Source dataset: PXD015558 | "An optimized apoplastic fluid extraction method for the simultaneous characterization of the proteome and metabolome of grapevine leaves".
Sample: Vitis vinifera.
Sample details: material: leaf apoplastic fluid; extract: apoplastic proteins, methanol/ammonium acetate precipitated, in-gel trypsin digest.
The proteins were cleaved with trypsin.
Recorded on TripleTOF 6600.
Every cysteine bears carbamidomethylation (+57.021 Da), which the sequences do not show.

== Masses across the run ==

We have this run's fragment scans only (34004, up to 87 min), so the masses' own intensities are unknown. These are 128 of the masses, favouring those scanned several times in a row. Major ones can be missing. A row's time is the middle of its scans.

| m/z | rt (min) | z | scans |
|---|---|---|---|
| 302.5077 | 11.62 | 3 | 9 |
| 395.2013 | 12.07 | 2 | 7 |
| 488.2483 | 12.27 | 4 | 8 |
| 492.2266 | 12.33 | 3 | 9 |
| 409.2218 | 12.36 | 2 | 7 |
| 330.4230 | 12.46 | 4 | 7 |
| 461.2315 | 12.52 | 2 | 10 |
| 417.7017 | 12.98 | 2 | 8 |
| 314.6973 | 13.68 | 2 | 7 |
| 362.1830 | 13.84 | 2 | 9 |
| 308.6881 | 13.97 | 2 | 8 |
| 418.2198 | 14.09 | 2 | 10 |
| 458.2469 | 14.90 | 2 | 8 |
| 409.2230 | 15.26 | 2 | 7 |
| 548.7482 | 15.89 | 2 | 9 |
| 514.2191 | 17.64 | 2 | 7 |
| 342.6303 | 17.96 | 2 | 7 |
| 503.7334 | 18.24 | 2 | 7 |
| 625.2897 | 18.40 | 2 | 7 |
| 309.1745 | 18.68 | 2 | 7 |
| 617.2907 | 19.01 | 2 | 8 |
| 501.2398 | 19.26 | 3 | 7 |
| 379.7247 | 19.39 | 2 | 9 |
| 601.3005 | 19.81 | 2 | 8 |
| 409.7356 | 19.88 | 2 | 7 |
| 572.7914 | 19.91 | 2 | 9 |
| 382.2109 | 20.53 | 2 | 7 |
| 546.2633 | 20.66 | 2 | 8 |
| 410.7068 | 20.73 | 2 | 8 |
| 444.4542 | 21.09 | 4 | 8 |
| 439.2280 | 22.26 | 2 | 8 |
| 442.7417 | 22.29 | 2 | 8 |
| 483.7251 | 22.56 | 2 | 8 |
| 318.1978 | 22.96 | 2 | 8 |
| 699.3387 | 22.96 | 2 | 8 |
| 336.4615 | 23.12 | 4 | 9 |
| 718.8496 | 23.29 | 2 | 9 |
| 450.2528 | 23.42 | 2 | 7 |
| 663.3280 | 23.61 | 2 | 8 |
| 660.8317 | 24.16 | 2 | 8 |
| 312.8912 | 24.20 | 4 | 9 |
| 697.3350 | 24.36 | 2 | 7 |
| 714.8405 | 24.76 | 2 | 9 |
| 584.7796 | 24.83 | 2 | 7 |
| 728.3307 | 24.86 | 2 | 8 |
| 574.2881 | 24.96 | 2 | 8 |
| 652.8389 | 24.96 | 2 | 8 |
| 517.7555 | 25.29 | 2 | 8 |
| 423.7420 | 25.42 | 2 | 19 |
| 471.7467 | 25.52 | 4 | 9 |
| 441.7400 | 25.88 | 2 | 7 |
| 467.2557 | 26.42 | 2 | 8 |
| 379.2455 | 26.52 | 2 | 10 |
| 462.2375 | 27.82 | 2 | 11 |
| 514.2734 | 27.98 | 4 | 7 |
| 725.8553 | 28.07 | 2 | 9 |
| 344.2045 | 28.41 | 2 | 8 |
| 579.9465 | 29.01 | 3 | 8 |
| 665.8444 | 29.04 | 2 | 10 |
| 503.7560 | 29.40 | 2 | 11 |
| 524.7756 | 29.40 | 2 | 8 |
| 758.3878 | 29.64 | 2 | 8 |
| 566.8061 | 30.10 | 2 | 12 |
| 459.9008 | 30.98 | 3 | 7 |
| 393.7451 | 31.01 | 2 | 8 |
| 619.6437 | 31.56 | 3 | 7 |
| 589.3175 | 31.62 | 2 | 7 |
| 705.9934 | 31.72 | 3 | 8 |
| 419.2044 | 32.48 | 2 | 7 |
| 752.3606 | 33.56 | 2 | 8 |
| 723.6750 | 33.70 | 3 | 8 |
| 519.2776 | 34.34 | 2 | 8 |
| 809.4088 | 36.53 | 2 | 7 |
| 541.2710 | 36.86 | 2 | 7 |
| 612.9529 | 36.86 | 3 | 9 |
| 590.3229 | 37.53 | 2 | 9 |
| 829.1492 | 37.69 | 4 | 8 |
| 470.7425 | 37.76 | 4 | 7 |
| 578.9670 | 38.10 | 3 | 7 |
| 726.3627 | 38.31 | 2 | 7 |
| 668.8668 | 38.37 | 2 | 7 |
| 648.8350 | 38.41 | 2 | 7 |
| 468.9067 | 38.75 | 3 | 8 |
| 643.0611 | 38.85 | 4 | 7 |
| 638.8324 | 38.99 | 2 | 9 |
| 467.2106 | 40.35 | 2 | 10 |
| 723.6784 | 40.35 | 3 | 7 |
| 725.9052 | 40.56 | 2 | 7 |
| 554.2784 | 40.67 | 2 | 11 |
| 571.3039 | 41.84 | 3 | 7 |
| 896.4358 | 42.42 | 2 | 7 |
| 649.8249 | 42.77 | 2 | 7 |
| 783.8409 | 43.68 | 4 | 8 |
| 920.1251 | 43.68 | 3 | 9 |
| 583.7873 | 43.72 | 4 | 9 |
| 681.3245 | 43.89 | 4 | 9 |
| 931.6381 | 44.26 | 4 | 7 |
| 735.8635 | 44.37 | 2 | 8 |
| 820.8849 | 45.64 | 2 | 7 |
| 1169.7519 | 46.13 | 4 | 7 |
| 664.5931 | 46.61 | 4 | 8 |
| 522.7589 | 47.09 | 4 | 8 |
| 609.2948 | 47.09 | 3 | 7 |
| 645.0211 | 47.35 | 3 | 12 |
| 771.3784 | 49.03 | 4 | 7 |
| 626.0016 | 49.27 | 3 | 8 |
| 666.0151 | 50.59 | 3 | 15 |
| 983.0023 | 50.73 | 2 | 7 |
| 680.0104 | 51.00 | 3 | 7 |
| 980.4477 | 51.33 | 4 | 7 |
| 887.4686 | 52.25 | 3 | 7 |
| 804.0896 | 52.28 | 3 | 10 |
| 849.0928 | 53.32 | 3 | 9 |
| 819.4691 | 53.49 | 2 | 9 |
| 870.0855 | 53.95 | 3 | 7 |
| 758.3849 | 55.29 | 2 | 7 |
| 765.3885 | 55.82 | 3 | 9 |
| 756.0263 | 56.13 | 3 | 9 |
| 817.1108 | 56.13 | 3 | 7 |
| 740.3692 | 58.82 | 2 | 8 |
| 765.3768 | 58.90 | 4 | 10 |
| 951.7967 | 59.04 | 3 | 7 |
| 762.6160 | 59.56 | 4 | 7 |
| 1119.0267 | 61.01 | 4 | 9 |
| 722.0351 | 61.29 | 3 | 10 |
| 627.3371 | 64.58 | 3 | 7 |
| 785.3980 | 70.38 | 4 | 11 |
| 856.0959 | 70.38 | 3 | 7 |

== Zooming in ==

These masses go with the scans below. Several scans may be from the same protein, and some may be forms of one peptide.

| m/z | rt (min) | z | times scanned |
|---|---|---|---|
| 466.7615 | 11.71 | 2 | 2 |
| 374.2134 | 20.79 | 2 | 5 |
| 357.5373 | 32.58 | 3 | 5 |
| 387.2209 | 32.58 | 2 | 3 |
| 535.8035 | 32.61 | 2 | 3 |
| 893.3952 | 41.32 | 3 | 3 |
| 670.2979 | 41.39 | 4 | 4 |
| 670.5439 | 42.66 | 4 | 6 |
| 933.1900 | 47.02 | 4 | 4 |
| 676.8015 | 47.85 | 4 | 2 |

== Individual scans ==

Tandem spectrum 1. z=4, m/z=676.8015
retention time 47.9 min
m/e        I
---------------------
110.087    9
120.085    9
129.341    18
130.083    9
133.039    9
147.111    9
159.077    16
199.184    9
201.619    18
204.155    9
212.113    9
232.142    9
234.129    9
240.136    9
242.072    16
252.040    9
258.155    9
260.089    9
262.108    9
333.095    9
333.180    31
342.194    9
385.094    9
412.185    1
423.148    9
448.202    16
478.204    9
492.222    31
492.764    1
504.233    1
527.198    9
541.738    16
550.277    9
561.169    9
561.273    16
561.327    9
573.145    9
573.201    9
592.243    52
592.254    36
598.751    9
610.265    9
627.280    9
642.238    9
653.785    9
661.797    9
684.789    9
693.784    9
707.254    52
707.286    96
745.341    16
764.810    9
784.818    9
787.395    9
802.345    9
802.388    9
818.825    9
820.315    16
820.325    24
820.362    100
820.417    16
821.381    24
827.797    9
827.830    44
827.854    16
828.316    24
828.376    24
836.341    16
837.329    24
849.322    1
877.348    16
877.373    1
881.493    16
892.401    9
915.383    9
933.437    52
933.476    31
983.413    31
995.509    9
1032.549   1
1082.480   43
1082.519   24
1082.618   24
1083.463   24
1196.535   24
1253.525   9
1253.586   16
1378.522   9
Assigned peaks: 147.111 [y1], 333.180 [y3], 448.202 [y4], 592.254 [y6], 707.286 [y7], 820.362 [y8], 933.437 [y9], 1032.549 [y10], 561.273 [b4], 836.341 [b6], 983.413 [b7], 492.222 [b7²⁺], 1082.480 [b8], 541.738 [b8²⁺], 1196.535 [b9], 598.751 [b9²⁺], 1253.525 [b10], 627.280 [b10²⁺], 764.810 [b12²⁺], 130.083 [y1-NH3], 802.345 [y8-H2O], 784.818 [b13-NH3²⁺], 827.830 [b14-H2O²⁺], 828.316 [b14-NH3²⁺], 877.373 [b15-H2O²⁺], 242.072 [int(DGS-H2O)], 260.089 [int(DGS)], 133.039 [imm C(cam)]
Rank 1: [+26.0157]-LHFHDCFVNGCDGSVLLDGSDGEK
ID confidence: likely
Alternatives: -
Source protein: Peroxidase (HRPN_0, A0A438JVH0), if the peptide is right

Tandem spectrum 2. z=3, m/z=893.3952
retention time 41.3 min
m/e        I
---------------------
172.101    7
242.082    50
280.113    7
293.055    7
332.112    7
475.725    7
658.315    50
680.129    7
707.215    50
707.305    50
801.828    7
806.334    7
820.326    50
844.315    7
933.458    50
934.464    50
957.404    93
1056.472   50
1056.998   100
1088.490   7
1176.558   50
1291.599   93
Assigned peaks: 933.458 [y9], 1176.558 [y12], 1291.599 [y13], 957.404 [b7], 1056.472 [b8], 934.464 [y9 isotope]
Rank 1: LHFHDCFVNGCDGSVLLDGSDGEK
ID confidence: probable
Alternatives: -
Source protein: Peroxidase (HRPN_0, A0A438JVH0)

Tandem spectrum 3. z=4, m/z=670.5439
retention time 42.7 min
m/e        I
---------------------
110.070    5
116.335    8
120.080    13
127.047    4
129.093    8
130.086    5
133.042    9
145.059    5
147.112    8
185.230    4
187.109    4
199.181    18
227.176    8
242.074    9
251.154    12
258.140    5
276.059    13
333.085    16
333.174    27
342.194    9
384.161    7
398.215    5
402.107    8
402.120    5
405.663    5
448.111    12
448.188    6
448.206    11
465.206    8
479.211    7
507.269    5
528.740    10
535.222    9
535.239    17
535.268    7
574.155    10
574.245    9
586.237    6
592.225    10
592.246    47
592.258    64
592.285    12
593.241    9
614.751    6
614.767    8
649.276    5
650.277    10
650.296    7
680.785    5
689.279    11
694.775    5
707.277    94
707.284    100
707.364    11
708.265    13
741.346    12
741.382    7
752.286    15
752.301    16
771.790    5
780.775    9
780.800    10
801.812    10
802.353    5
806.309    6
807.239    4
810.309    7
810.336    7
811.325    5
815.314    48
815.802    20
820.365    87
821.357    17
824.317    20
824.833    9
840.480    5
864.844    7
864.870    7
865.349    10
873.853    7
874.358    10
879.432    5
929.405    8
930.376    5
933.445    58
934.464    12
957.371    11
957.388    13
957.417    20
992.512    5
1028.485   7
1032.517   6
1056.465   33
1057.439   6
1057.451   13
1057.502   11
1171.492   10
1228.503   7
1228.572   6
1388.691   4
Compared with scan 2, this peptide measures about 0.98 Da heavier. The peaks in common include that scan's b7, b8 and y9.
Assigned peaks: 147.112 [y1], 333.174 [y3], 448.206 [y4], 535.239 [y5], 592.258 [y6], 707.284 [y7], 820.365 [y8], 933.445 [y9], 1032.517 [y10], 251.154 [b2], 398.215 [b3], 535.268 [b4], 650.296 [b5], 810.336 [b6], 405.663 [b6²⁺], 957.417 [b7], 479.211 [b7²⁺], 1056.465 [b8], 528.740 [b8²⁺], 1171.492 [b9], 586.237 [b9²⁺], 1228.503 [b10], 614.767 [b10²⁺], 694.775 [b11²⁺], 752.286 [b12²⁺], 780.800 [b13²⁺], 824.317 [b14²⁺], 873.853 [b15²⁺], 930.376 [b16²⁺], 130.086 [y1-NH3], 258.140 [y2-H2O], 574.245 [y6-H2O], 689.279 [y7-H2O], 802.353 [y8-H2O], 771.790 [b13-H2O²⁺], 815.314 [b14-H2O²⁺], 815.802 [b14-NH3²⁺], 864.844 [b15-H2O²⁺], 865.349 [b15-NH3²⁺], 929.405 [a7], 1028.485 [a8], 127.047 [int(GS-H2O)], 145.059 [int(GS)], 187.109 [int(SV)], 199.181 [int(LL-CO)], 227.176 [int(LL)], 276.059 [int(DC)], 333.085 [int(N[+0.9840]GC)], 448.111 [int(N[+0.9840]GCD)], 110.070 [imm H], 120.080 [imm F], 133.042 [imm C(cam)], 811.325 [b6 isotope], 821.357 [y8 isotope], 874.358 [b15²⁺ isotope], 934.464 [y9 isotope], 1057.451 [b8 isotope]
Rank 1: LHFHDCFVN[+0.9840]GCDGSVLLDGSDGEK
ID confidence: confident
Alternatives: -
Source protein: Peroxidase (HRPN_0, A0A438JVH0)

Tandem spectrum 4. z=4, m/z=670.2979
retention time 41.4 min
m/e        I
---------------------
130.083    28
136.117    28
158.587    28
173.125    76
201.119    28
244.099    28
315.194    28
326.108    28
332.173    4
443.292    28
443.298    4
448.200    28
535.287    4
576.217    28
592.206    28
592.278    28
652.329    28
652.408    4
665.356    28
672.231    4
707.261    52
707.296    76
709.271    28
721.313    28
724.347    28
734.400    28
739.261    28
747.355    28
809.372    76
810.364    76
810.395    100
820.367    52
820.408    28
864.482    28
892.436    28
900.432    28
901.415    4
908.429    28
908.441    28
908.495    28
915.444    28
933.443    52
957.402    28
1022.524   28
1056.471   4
Same neutral mass as scan 2, at another charge and at about the same time. The peaks in common include scan 2's b7, b8 and y9.
Assigned peaks: 448.200 [y4], 592.278 [y6], 707.296 [y7], 820.367 [y8], 933.443 [y9], 535.287 [b4], 810.364 [b6], 957.402 [b7], 1056.471 [b8], 130.083 [y1-NH3], 915.444 [y9-H2O]
Rank 1: LHFHDCFVNGCDGSVLLDGSDGEK
ID confidence: probable
Alternatives: -
Source protein: Peroxidase (HRPN_0, A0A438JVH0)

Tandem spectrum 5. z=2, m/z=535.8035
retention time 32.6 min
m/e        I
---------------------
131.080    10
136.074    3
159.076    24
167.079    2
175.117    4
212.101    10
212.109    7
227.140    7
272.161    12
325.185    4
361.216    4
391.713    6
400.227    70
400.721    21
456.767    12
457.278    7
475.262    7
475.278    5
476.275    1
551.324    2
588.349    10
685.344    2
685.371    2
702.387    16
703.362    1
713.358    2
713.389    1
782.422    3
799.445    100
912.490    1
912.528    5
Assigned peaks: 175.117 [y1], 361.216 [y3], 475.262 [y4], 588.349 [y5], 702.387 [y6], 799.445 [y7], 400.227 [y7²⁺], 912.528 [y8], 456.767 [y8²⁺], 159.076 [b2], 272.161 [b3], 685.371 [y6-NH3], 782.422 [y7-NH3], 391.713 [y7-NH3²⁺], 131.080 [a2], 212.101 [int(PN)], 325.185 [int(LPN)]
Rank 1: SALPNLNSVR
ID confidence: confident
Alternatives: -
Source protein: Peroxidase (HRPN_0, A0A438JVH0)

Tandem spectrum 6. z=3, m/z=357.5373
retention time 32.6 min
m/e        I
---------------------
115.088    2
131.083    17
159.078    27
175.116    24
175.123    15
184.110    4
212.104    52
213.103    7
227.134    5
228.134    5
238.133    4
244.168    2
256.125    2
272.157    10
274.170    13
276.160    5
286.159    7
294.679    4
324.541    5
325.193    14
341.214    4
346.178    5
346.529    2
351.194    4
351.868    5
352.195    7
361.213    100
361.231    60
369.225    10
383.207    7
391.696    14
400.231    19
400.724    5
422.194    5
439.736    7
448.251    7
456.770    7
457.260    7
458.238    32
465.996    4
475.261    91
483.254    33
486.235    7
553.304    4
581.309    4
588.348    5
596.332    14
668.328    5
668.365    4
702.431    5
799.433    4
Same neutral mass as scan 5, in a different charge state and at about the same time. Recurring here: scan 5's b3, y1, y3, y4, y5, y7, y7²⁺ and y8²⁺.
Assigned peaks: 175.116 [y1], 361.213 [y3], 475.261 [y4], 238.133 [y4²⁺], 588.348 [y5], 294.679 [y5²⁺], 799.433 [y7], 400.231 [y7²⁺], 456.770 [y8²⁺], 159.078 [b2], 272.157 [b3], 369.225 [b4], 483.254 [b5], 596.332 [b6], 457.260 [y4-H2O], 458.238 [y4-NH3], 286.159 [y5-NH3²⁺], 448.251 [y8-NH3²⁺], 351.194 [b4-H2O], 131.083 [a2], 244.168 [a3], 341.214 [a4], 351.868 [precursor-NH3³⁺], 184.110 [int(PN-CO)], 212.104 [int(PN)], 228.134 [int(NL)], 213.103 [int(PN) isotope]
Rank 1: SALPNLNSVR
ID confidence: confident
Alternatives: -
Source protein: Peroxidase (HRPN_0, A0A438JVH0)

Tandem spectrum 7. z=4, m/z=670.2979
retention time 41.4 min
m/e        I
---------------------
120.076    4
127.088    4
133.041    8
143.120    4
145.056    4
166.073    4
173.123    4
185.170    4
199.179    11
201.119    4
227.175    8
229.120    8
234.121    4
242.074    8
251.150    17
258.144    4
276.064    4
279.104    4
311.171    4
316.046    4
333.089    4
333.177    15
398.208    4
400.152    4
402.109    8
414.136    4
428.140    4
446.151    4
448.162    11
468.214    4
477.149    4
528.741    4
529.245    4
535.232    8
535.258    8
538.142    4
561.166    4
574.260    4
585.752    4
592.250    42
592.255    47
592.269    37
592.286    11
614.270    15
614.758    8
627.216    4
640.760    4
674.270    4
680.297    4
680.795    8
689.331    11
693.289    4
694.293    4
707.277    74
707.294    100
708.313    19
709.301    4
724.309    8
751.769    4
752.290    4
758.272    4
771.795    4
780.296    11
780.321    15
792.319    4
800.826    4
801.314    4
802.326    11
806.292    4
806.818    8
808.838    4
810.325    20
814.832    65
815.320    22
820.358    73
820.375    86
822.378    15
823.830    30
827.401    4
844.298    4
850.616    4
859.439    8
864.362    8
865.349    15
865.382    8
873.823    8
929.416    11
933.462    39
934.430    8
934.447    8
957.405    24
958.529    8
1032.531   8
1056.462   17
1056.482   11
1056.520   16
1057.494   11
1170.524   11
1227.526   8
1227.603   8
Same precursor as scan 4 and at about the same time. Shared peaks include scan 4's b7, b8, y8 and y9.
Assigned peaks: 333.177 [y3], 535.232 [y5], 592.255 [y6], 707.277 [y7], 820.375 [y8], 933.462 [y9], 1032.531 [y10], 251.150 [b2], 398.208 [b3], 535.258 [b4], 810.325 [b6], 957.405 [b7], 1056.462 [b8], 528.741 [b8²⁺], 1170.524 [b9], 585.752 [b9²⁺], 1227.526 [b10], 614.270 [b10²⁺], 694.293 [b11²⁺], 780.321 [b13²⁺], 823.830 [b14²⁺], 258.144 [y2-H2O], 574.260 [y6-H2O], 802.326 [y8-H2O], 792.319 [b6-H2O], 771.795 [b13-NH3²⁺], 814.832 [b14-H2O²⁺], 815.320 [b14-NH3²⁺], 864.362 [b15-H2O²⁺], 929.416 [a7], 199.179 [int(LL-CO)], 201.119 [int(LD-CO)], 227.175 [int(LL)], 229.120 [int(LD)], 276.064 [int(DC)], 333.089 [int(GCD)], 133.041 [imm C(cam)], 529.245 [b8²⁺ isotope]
Rank 1: LHFHDCFVNGCDGSVLLDGSDGEK
ID confidence: confident
Alternatives: -
Source protein: Peroxidase (HRPN_0, A0A438JVH0)

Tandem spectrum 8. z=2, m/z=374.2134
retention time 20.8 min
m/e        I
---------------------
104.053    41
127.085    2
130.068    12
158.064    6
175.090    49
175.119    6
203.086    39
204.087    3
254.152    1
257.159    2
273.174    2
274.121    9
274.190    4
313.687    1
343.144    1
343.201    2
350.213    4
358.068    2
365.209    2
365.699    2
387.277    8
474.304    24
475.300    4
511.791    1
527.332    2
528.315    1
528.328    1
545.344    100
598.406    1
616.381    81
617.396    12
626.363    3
Assigned peaks: 175.119 [y1], 274.190 [y2], 387.277 [y3], 474.304 [y4], 545.344 [y5], 273.174 [y5²⁺], 616.381 [y6], 203.086 [b2], 274.121 [b3], 257.159 [y2-NH3], 527.332 [y5-H2O], 528.315 [y5-NH3], 343.144 [b4-H2O], 175.090 [a2], 365.209 [precursor-H2O²⁺], 365.699 [precursor-NH3²⁺], 343.201 [int(AASL)], 104.053 [imm M], 204.087 [b2 isotope], 475.300 [y4 isotope], 528.328 [y5-H2O isotope]
Rank 1: MAASLVR
ID confidence: confident
Alternatives: -
Source protein: Peroxidase (HRPN_0, A0A438JVH0)

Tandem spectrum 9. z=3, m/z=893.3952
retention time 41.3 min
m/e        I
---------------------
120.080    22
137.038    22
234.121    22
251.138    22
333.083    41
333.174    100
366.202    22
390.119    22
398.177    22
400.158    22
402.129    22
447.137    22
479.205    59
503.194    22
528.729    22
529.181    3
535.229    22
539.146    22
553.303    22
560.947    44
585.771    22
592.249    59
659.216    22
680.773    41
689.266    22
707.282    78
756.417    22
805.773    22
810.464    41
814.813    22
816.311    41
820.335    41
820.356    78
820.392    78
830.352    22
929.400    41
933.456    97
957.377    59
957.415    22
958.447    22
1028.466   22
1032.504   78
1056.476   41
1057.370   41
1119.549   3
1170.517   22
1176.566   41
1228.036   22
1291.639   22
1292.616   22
The same precursor as scan 2 and at about the same time. The peaks in common include scan 2's b7, b8, y9 and y12.
Assigned peaks: 333.174 [y3], 535.229 [y5], 592.249 [y6], 707.282 [y7], 820.356 [y8], 933.456 [y9], 1032.504 [y10], 1119.549 [y11], 1176.566 [y12], 1291.639 [y13], 957.415 [b7], 479.205 [b7²⁺], 1056.476 [b8], 528.729 [b8²⁺], 1170.517 [b9], 585.771 [b9²⁺], 689.266 [y7-H2O], 814.813 [b14-H2O²⁺], 929.400 [a7], 1028.466 [a8], 333.083 [int(GCD)], 400.158 [int(FHD)], 120.080 [imm F]
Rank 1: LHFHDCFVNGCDGSVLLDGSDGEK
ID confidence: confident
Alternatives: -
Source protein: Peroxidase (HRPN_0, A0A438JVH0)

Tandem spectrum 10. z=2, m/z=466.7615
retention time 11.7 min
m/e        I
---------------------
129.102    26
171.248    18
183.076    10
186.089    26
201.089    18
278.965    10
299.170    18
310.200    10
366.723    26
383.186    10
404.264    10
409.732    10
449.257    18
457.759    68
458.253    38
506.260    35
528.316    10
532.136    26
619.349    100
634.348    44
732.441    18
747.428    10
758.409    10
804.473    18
Assigned peaks: 506.260 [y4], 634.348 [y5], 747.428 [y6], 409.732 [y7²⁺], 186.089 [b2], 299.170 [b3], 528.316 [b5], 758.409 [b7], 457.759 [precursor-H2O²⁺], 458.253 [precursor-NH3²⁺]
Rank 1: NAIKTETR
ID confidence: probable
Alternatives: -
Source protein: Peroxidase (HRPN_0, A0A438JVH0)

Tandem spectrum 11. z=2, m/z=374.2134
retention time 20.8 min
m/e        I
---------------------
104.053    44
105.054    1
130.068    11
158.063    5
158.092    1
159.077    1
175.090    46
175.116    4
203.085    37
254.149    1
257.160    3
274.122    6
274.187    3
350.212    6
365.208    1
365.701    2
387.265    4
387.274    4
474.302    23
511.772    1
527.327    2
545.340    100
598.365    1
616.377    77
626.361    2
Same precursor as scan 8 and at about the same time. Recurring here: scan 8's b2, b3, y1, y2, y3, y4, y5 and y6.
Assigned peaks: 175.116 [y1], 274.187 [y2], 387.274 [y3], 474.302 [y4], 545.340 [y5], 616.377 [y6], 203.085 [b2], 274.122 [b3], 158.092 [y1-NH3], 257.160 [y2-NH3], 527.327 [y5-H2O], 598.365 [y6-H2O], 175.090 [a2], 365.208 [precursor-H2O²⁺], 365.701 [precursor-NH3²⁺], 159.077 [int(AS)], 104.053 [imm M], 105.054 [imm M isotope]
Rank 1: MAASLVR
ID confidence: confident
Alternatives: -
Source protein: Peroxidase (HRPN_0, A0A438JVH0)

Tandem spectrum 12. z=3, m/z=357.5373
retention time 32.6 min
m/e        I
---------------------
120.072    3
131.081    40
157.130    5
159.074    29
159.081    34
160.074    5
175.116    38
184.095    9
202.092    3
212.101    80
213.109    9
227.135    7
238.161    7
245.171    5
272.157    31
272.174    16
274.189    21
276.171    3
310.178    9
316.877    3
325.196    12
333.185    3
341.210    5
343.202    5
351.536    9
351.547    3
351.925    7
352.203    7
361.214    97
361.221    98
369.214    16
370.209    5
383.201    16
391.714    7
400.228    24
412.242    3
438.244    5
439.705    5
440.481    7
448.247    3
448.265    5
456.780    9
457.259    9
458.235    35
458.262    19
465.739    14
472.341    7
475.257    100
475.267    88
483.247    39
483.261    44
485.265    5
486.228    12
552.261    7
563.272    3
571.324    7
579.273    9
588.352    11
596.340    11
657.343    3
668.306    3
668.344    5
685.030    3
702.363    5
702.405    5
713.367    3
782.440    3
The same precursor as scan 6 and at about the same time. The peaks in common include that scan's b5, b6, y1, y3, y4, y5, y7²⁺ and y8²⁺.
Assigned peaks: 175.116 [y1], 274.189 [y2], 361.221 [y3], 475.267 [y4], 588.352 [y5], 702.405 [y6], 400.228 [y7²⁺], 456.780 [y8²⁺], 159.074 [b2], 272.157 [b3], 369.214 [b4], 483.261 [b5], 596.340 [b6], 343.202 [y3-H2O], 457.259 [y4-H2O], 458.235 [y4-NH3], 571.324 [y5-NH3], 782.440 [y7-NH3], 391.714 [y7-NH3²⁺], 448.247 [y8-NH3²⁺], 131.081 [a2], 351.536 [precursor-H2O³⁺], 212.101 [int(PN)], 160.074 [b2 isotope], 213.109 [int(PN) isotope]
Rank 1: SALPNLNSVR
ID confidence: confident
Alternatives: -
Source protein: Peroxidase (HRPN_0, A0A438JVH0)

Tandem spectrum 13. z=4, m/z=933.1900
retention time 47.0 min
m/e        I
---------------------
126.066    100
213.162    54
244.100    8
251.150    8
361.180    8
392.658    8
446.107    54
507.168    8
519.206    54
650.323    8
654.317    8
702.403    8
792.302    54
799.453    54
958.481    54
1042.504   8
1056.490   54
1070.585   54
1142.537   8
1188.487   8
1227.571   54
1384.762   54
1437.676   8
Assigned peaks: 702.403 [y6], 799.453 [y7], 1070.585 [y10], 1384.762 [y13], 251.150 [b2], 650.323 [b5], 1056.490 [b8], 1227.571 [b10], 792.302 [b6-H2O], 213.162 [int(VL)]
Rank 1: LHFHDCFVNGCDGSVLLDGSDGEKSALPNLNSVR
ID confidence: possible
Alternatives: -
Source protein: Peroxidase (HRPN_0, A0A438JVH0), if the peptide is right

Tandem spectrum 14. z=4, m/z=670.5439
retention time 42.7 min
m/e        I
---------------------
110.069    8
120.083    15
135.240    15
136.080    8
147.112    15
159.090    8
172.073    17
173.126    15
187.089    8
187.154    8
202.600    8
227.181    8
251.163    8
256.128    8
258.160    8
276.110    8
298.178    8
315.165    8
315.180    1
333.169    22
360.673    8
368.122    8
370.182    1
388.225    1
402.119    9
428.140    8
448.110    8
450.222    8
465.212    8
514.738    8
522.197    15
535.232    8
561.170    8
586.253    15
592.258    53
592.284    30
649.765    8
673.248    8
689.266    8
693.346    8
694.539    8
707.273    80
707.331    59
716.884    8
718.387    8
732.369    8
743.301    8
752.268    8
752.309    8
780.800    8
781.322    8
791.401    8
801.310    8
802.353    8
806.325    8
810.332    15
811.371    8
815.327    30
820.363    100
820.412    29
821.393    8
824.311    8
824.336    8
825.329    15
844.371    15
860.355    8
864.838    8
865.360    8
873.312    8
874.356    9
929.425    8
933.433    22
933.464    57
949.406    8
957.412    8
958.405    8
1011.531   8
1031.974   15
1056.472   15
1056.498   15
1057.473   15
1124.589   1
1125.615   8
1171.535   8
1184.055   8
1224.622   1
Same precursor as scan 3 and at about the same time. Shared peaks include that scan's b14²⁺, y1, y3, y5, y6, y7, y8 and y9.
Assigned peaks: 147.112 [y1], 333.169 [y3], 535.232 [y5], 592.258 [y6], 707.273 [y7], 820.363 [y8], 933.464 [y9], 810.332 [b6], 957.412 [b7], 1056.472 [b8], 586.253 [b9²⁺], 752.309 [b12²⁺], 780.800 [b13²⁺], 824.311 [b14²⁺], 315.165 [y3-H2O], 689.266 [y7-H2O], 802.353 [y8-H2O], 743.301 [b12-H2O²⁺], 815.327 [b14-H2O²⁺], 864.838 [b15-H2O²⁺], 865.360 [b15-NH3²⁺], 448.110 [int(N[+0.9840]GCD)], 522.197 [int(DCFV)], 110.069 [imm H], 120.083 [imm F], 958.405 [b7 isotope], 1057.473 [b8 isotope]
Rank 1: LHFHDCFVN[+0.9840]GCDGSVLLDGSDGEK
ID confidence: probable
Alternatives: -
Source protein: Peroxidase (HRPN_0, A0A438JVH0)

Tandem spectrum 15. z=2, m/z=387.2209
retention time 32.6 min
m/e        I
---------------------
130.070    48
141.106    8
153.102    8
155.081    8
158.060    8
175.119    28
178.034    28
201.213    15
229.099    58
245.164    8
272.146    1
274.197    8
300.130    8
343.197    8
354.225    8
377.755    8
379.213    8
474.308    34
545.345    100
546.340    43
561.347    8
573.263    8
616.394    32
Relative to scan 8, the neutral mass is about 26.01 Da heavier. The peaks in common include scan 8's y1, y2, y4, y5 and y6. Moved by the same mass: that scan's b2 to 229.099, b3 to 300.130.
Assigned peaks: 175.119 [y1], 274.197 [y2], 474.308 [y4], 545.345 [y5], 616.394 [y6], 158.060 [b1], 229.099 [b2], 300.130 [b3], 130.070 [a1], 272.146 [a3], 343.197 [int(AASL)], 546.340 [y5 isotope]
Rank 1: [+26.0157]-MAASLVR
ID confidence: probable
Alternatives: -
Source protein: Peroxidase (HRPN_0, A0A438JVH0)

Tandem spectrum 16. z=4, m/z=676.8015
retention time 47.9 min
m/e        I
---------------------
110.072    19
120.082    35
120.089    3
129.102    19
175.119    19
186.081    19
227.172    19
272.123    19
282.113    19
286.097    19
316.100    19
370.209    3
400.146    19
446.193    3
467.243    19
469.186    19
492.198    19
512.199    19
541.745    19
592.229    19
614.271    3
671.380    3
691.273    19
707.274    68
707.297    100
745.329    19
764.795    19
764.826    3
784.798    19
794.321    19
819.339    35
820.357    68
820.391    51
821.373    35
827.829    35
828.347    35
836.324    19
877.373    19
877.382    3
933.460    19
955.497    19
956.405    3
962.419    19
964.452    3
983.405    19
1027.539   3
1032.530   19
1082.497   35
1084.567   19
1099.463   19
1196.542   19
Assigned peaks: -
Rank 1: unidentified

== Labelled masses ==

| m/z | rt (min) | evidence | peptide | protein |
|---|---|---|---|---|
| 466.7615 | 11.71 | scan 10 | NAIKTETR | Peroxidase (A0A438JVH0) |
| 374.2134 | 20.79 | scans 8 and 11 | MAASLVR | Peroxidase (A0A438JVH0) |
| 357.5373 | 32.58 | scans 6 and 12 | SALPNLNSVR | Peroxidase (A0A438JVH0) |
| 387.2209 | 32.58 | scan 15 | [+26.0157]-MAASLVR | Peroxidase (A0A438JVH0) |
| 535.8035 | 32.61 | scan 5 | SALPNLNSVR | Peroxidase (A0A438JVH0) |
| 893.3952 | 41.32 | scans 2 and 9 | LHFHDCFVNGCDGSVLLDGSDGEK | Peroxidase (A0A438JVH0) |
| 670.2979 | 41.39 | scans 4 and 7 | LHFHDCFVNGCDGSVLLDGSDGEK | Peroxidase (A0A438JVH0) |
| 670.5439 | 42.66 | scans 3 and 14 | LHFHDCFVN[+0.9840]GCDGSVLLDGSDGEK | Peroxidase (A0A438JVH0) |
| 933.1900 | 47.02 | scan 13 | LHFHDCFVNGCDGSVLLDGSDGEKSALPNLNSVR (uncertain) | Peroxidase (A0A438JVH0), if the peptide is right |
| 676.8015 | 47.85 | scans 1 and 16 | [+26.0157]-LHFHDCFVNGCDGSVLLDGSDGEK (uncertain) | Peroxidase (A0A438JVH0), if the peptide is right |

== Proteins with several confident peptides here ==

- Scans 2, 3, 4, 5, 6, 7, 8, 9, 10, 11, 12, 14 and 15: 4 peptides of Peroxidase (HRPN_0, A0A438JVH0). These scans cover residues 53-101 of its 332 residues. Scans 1 and 13 may belong here too.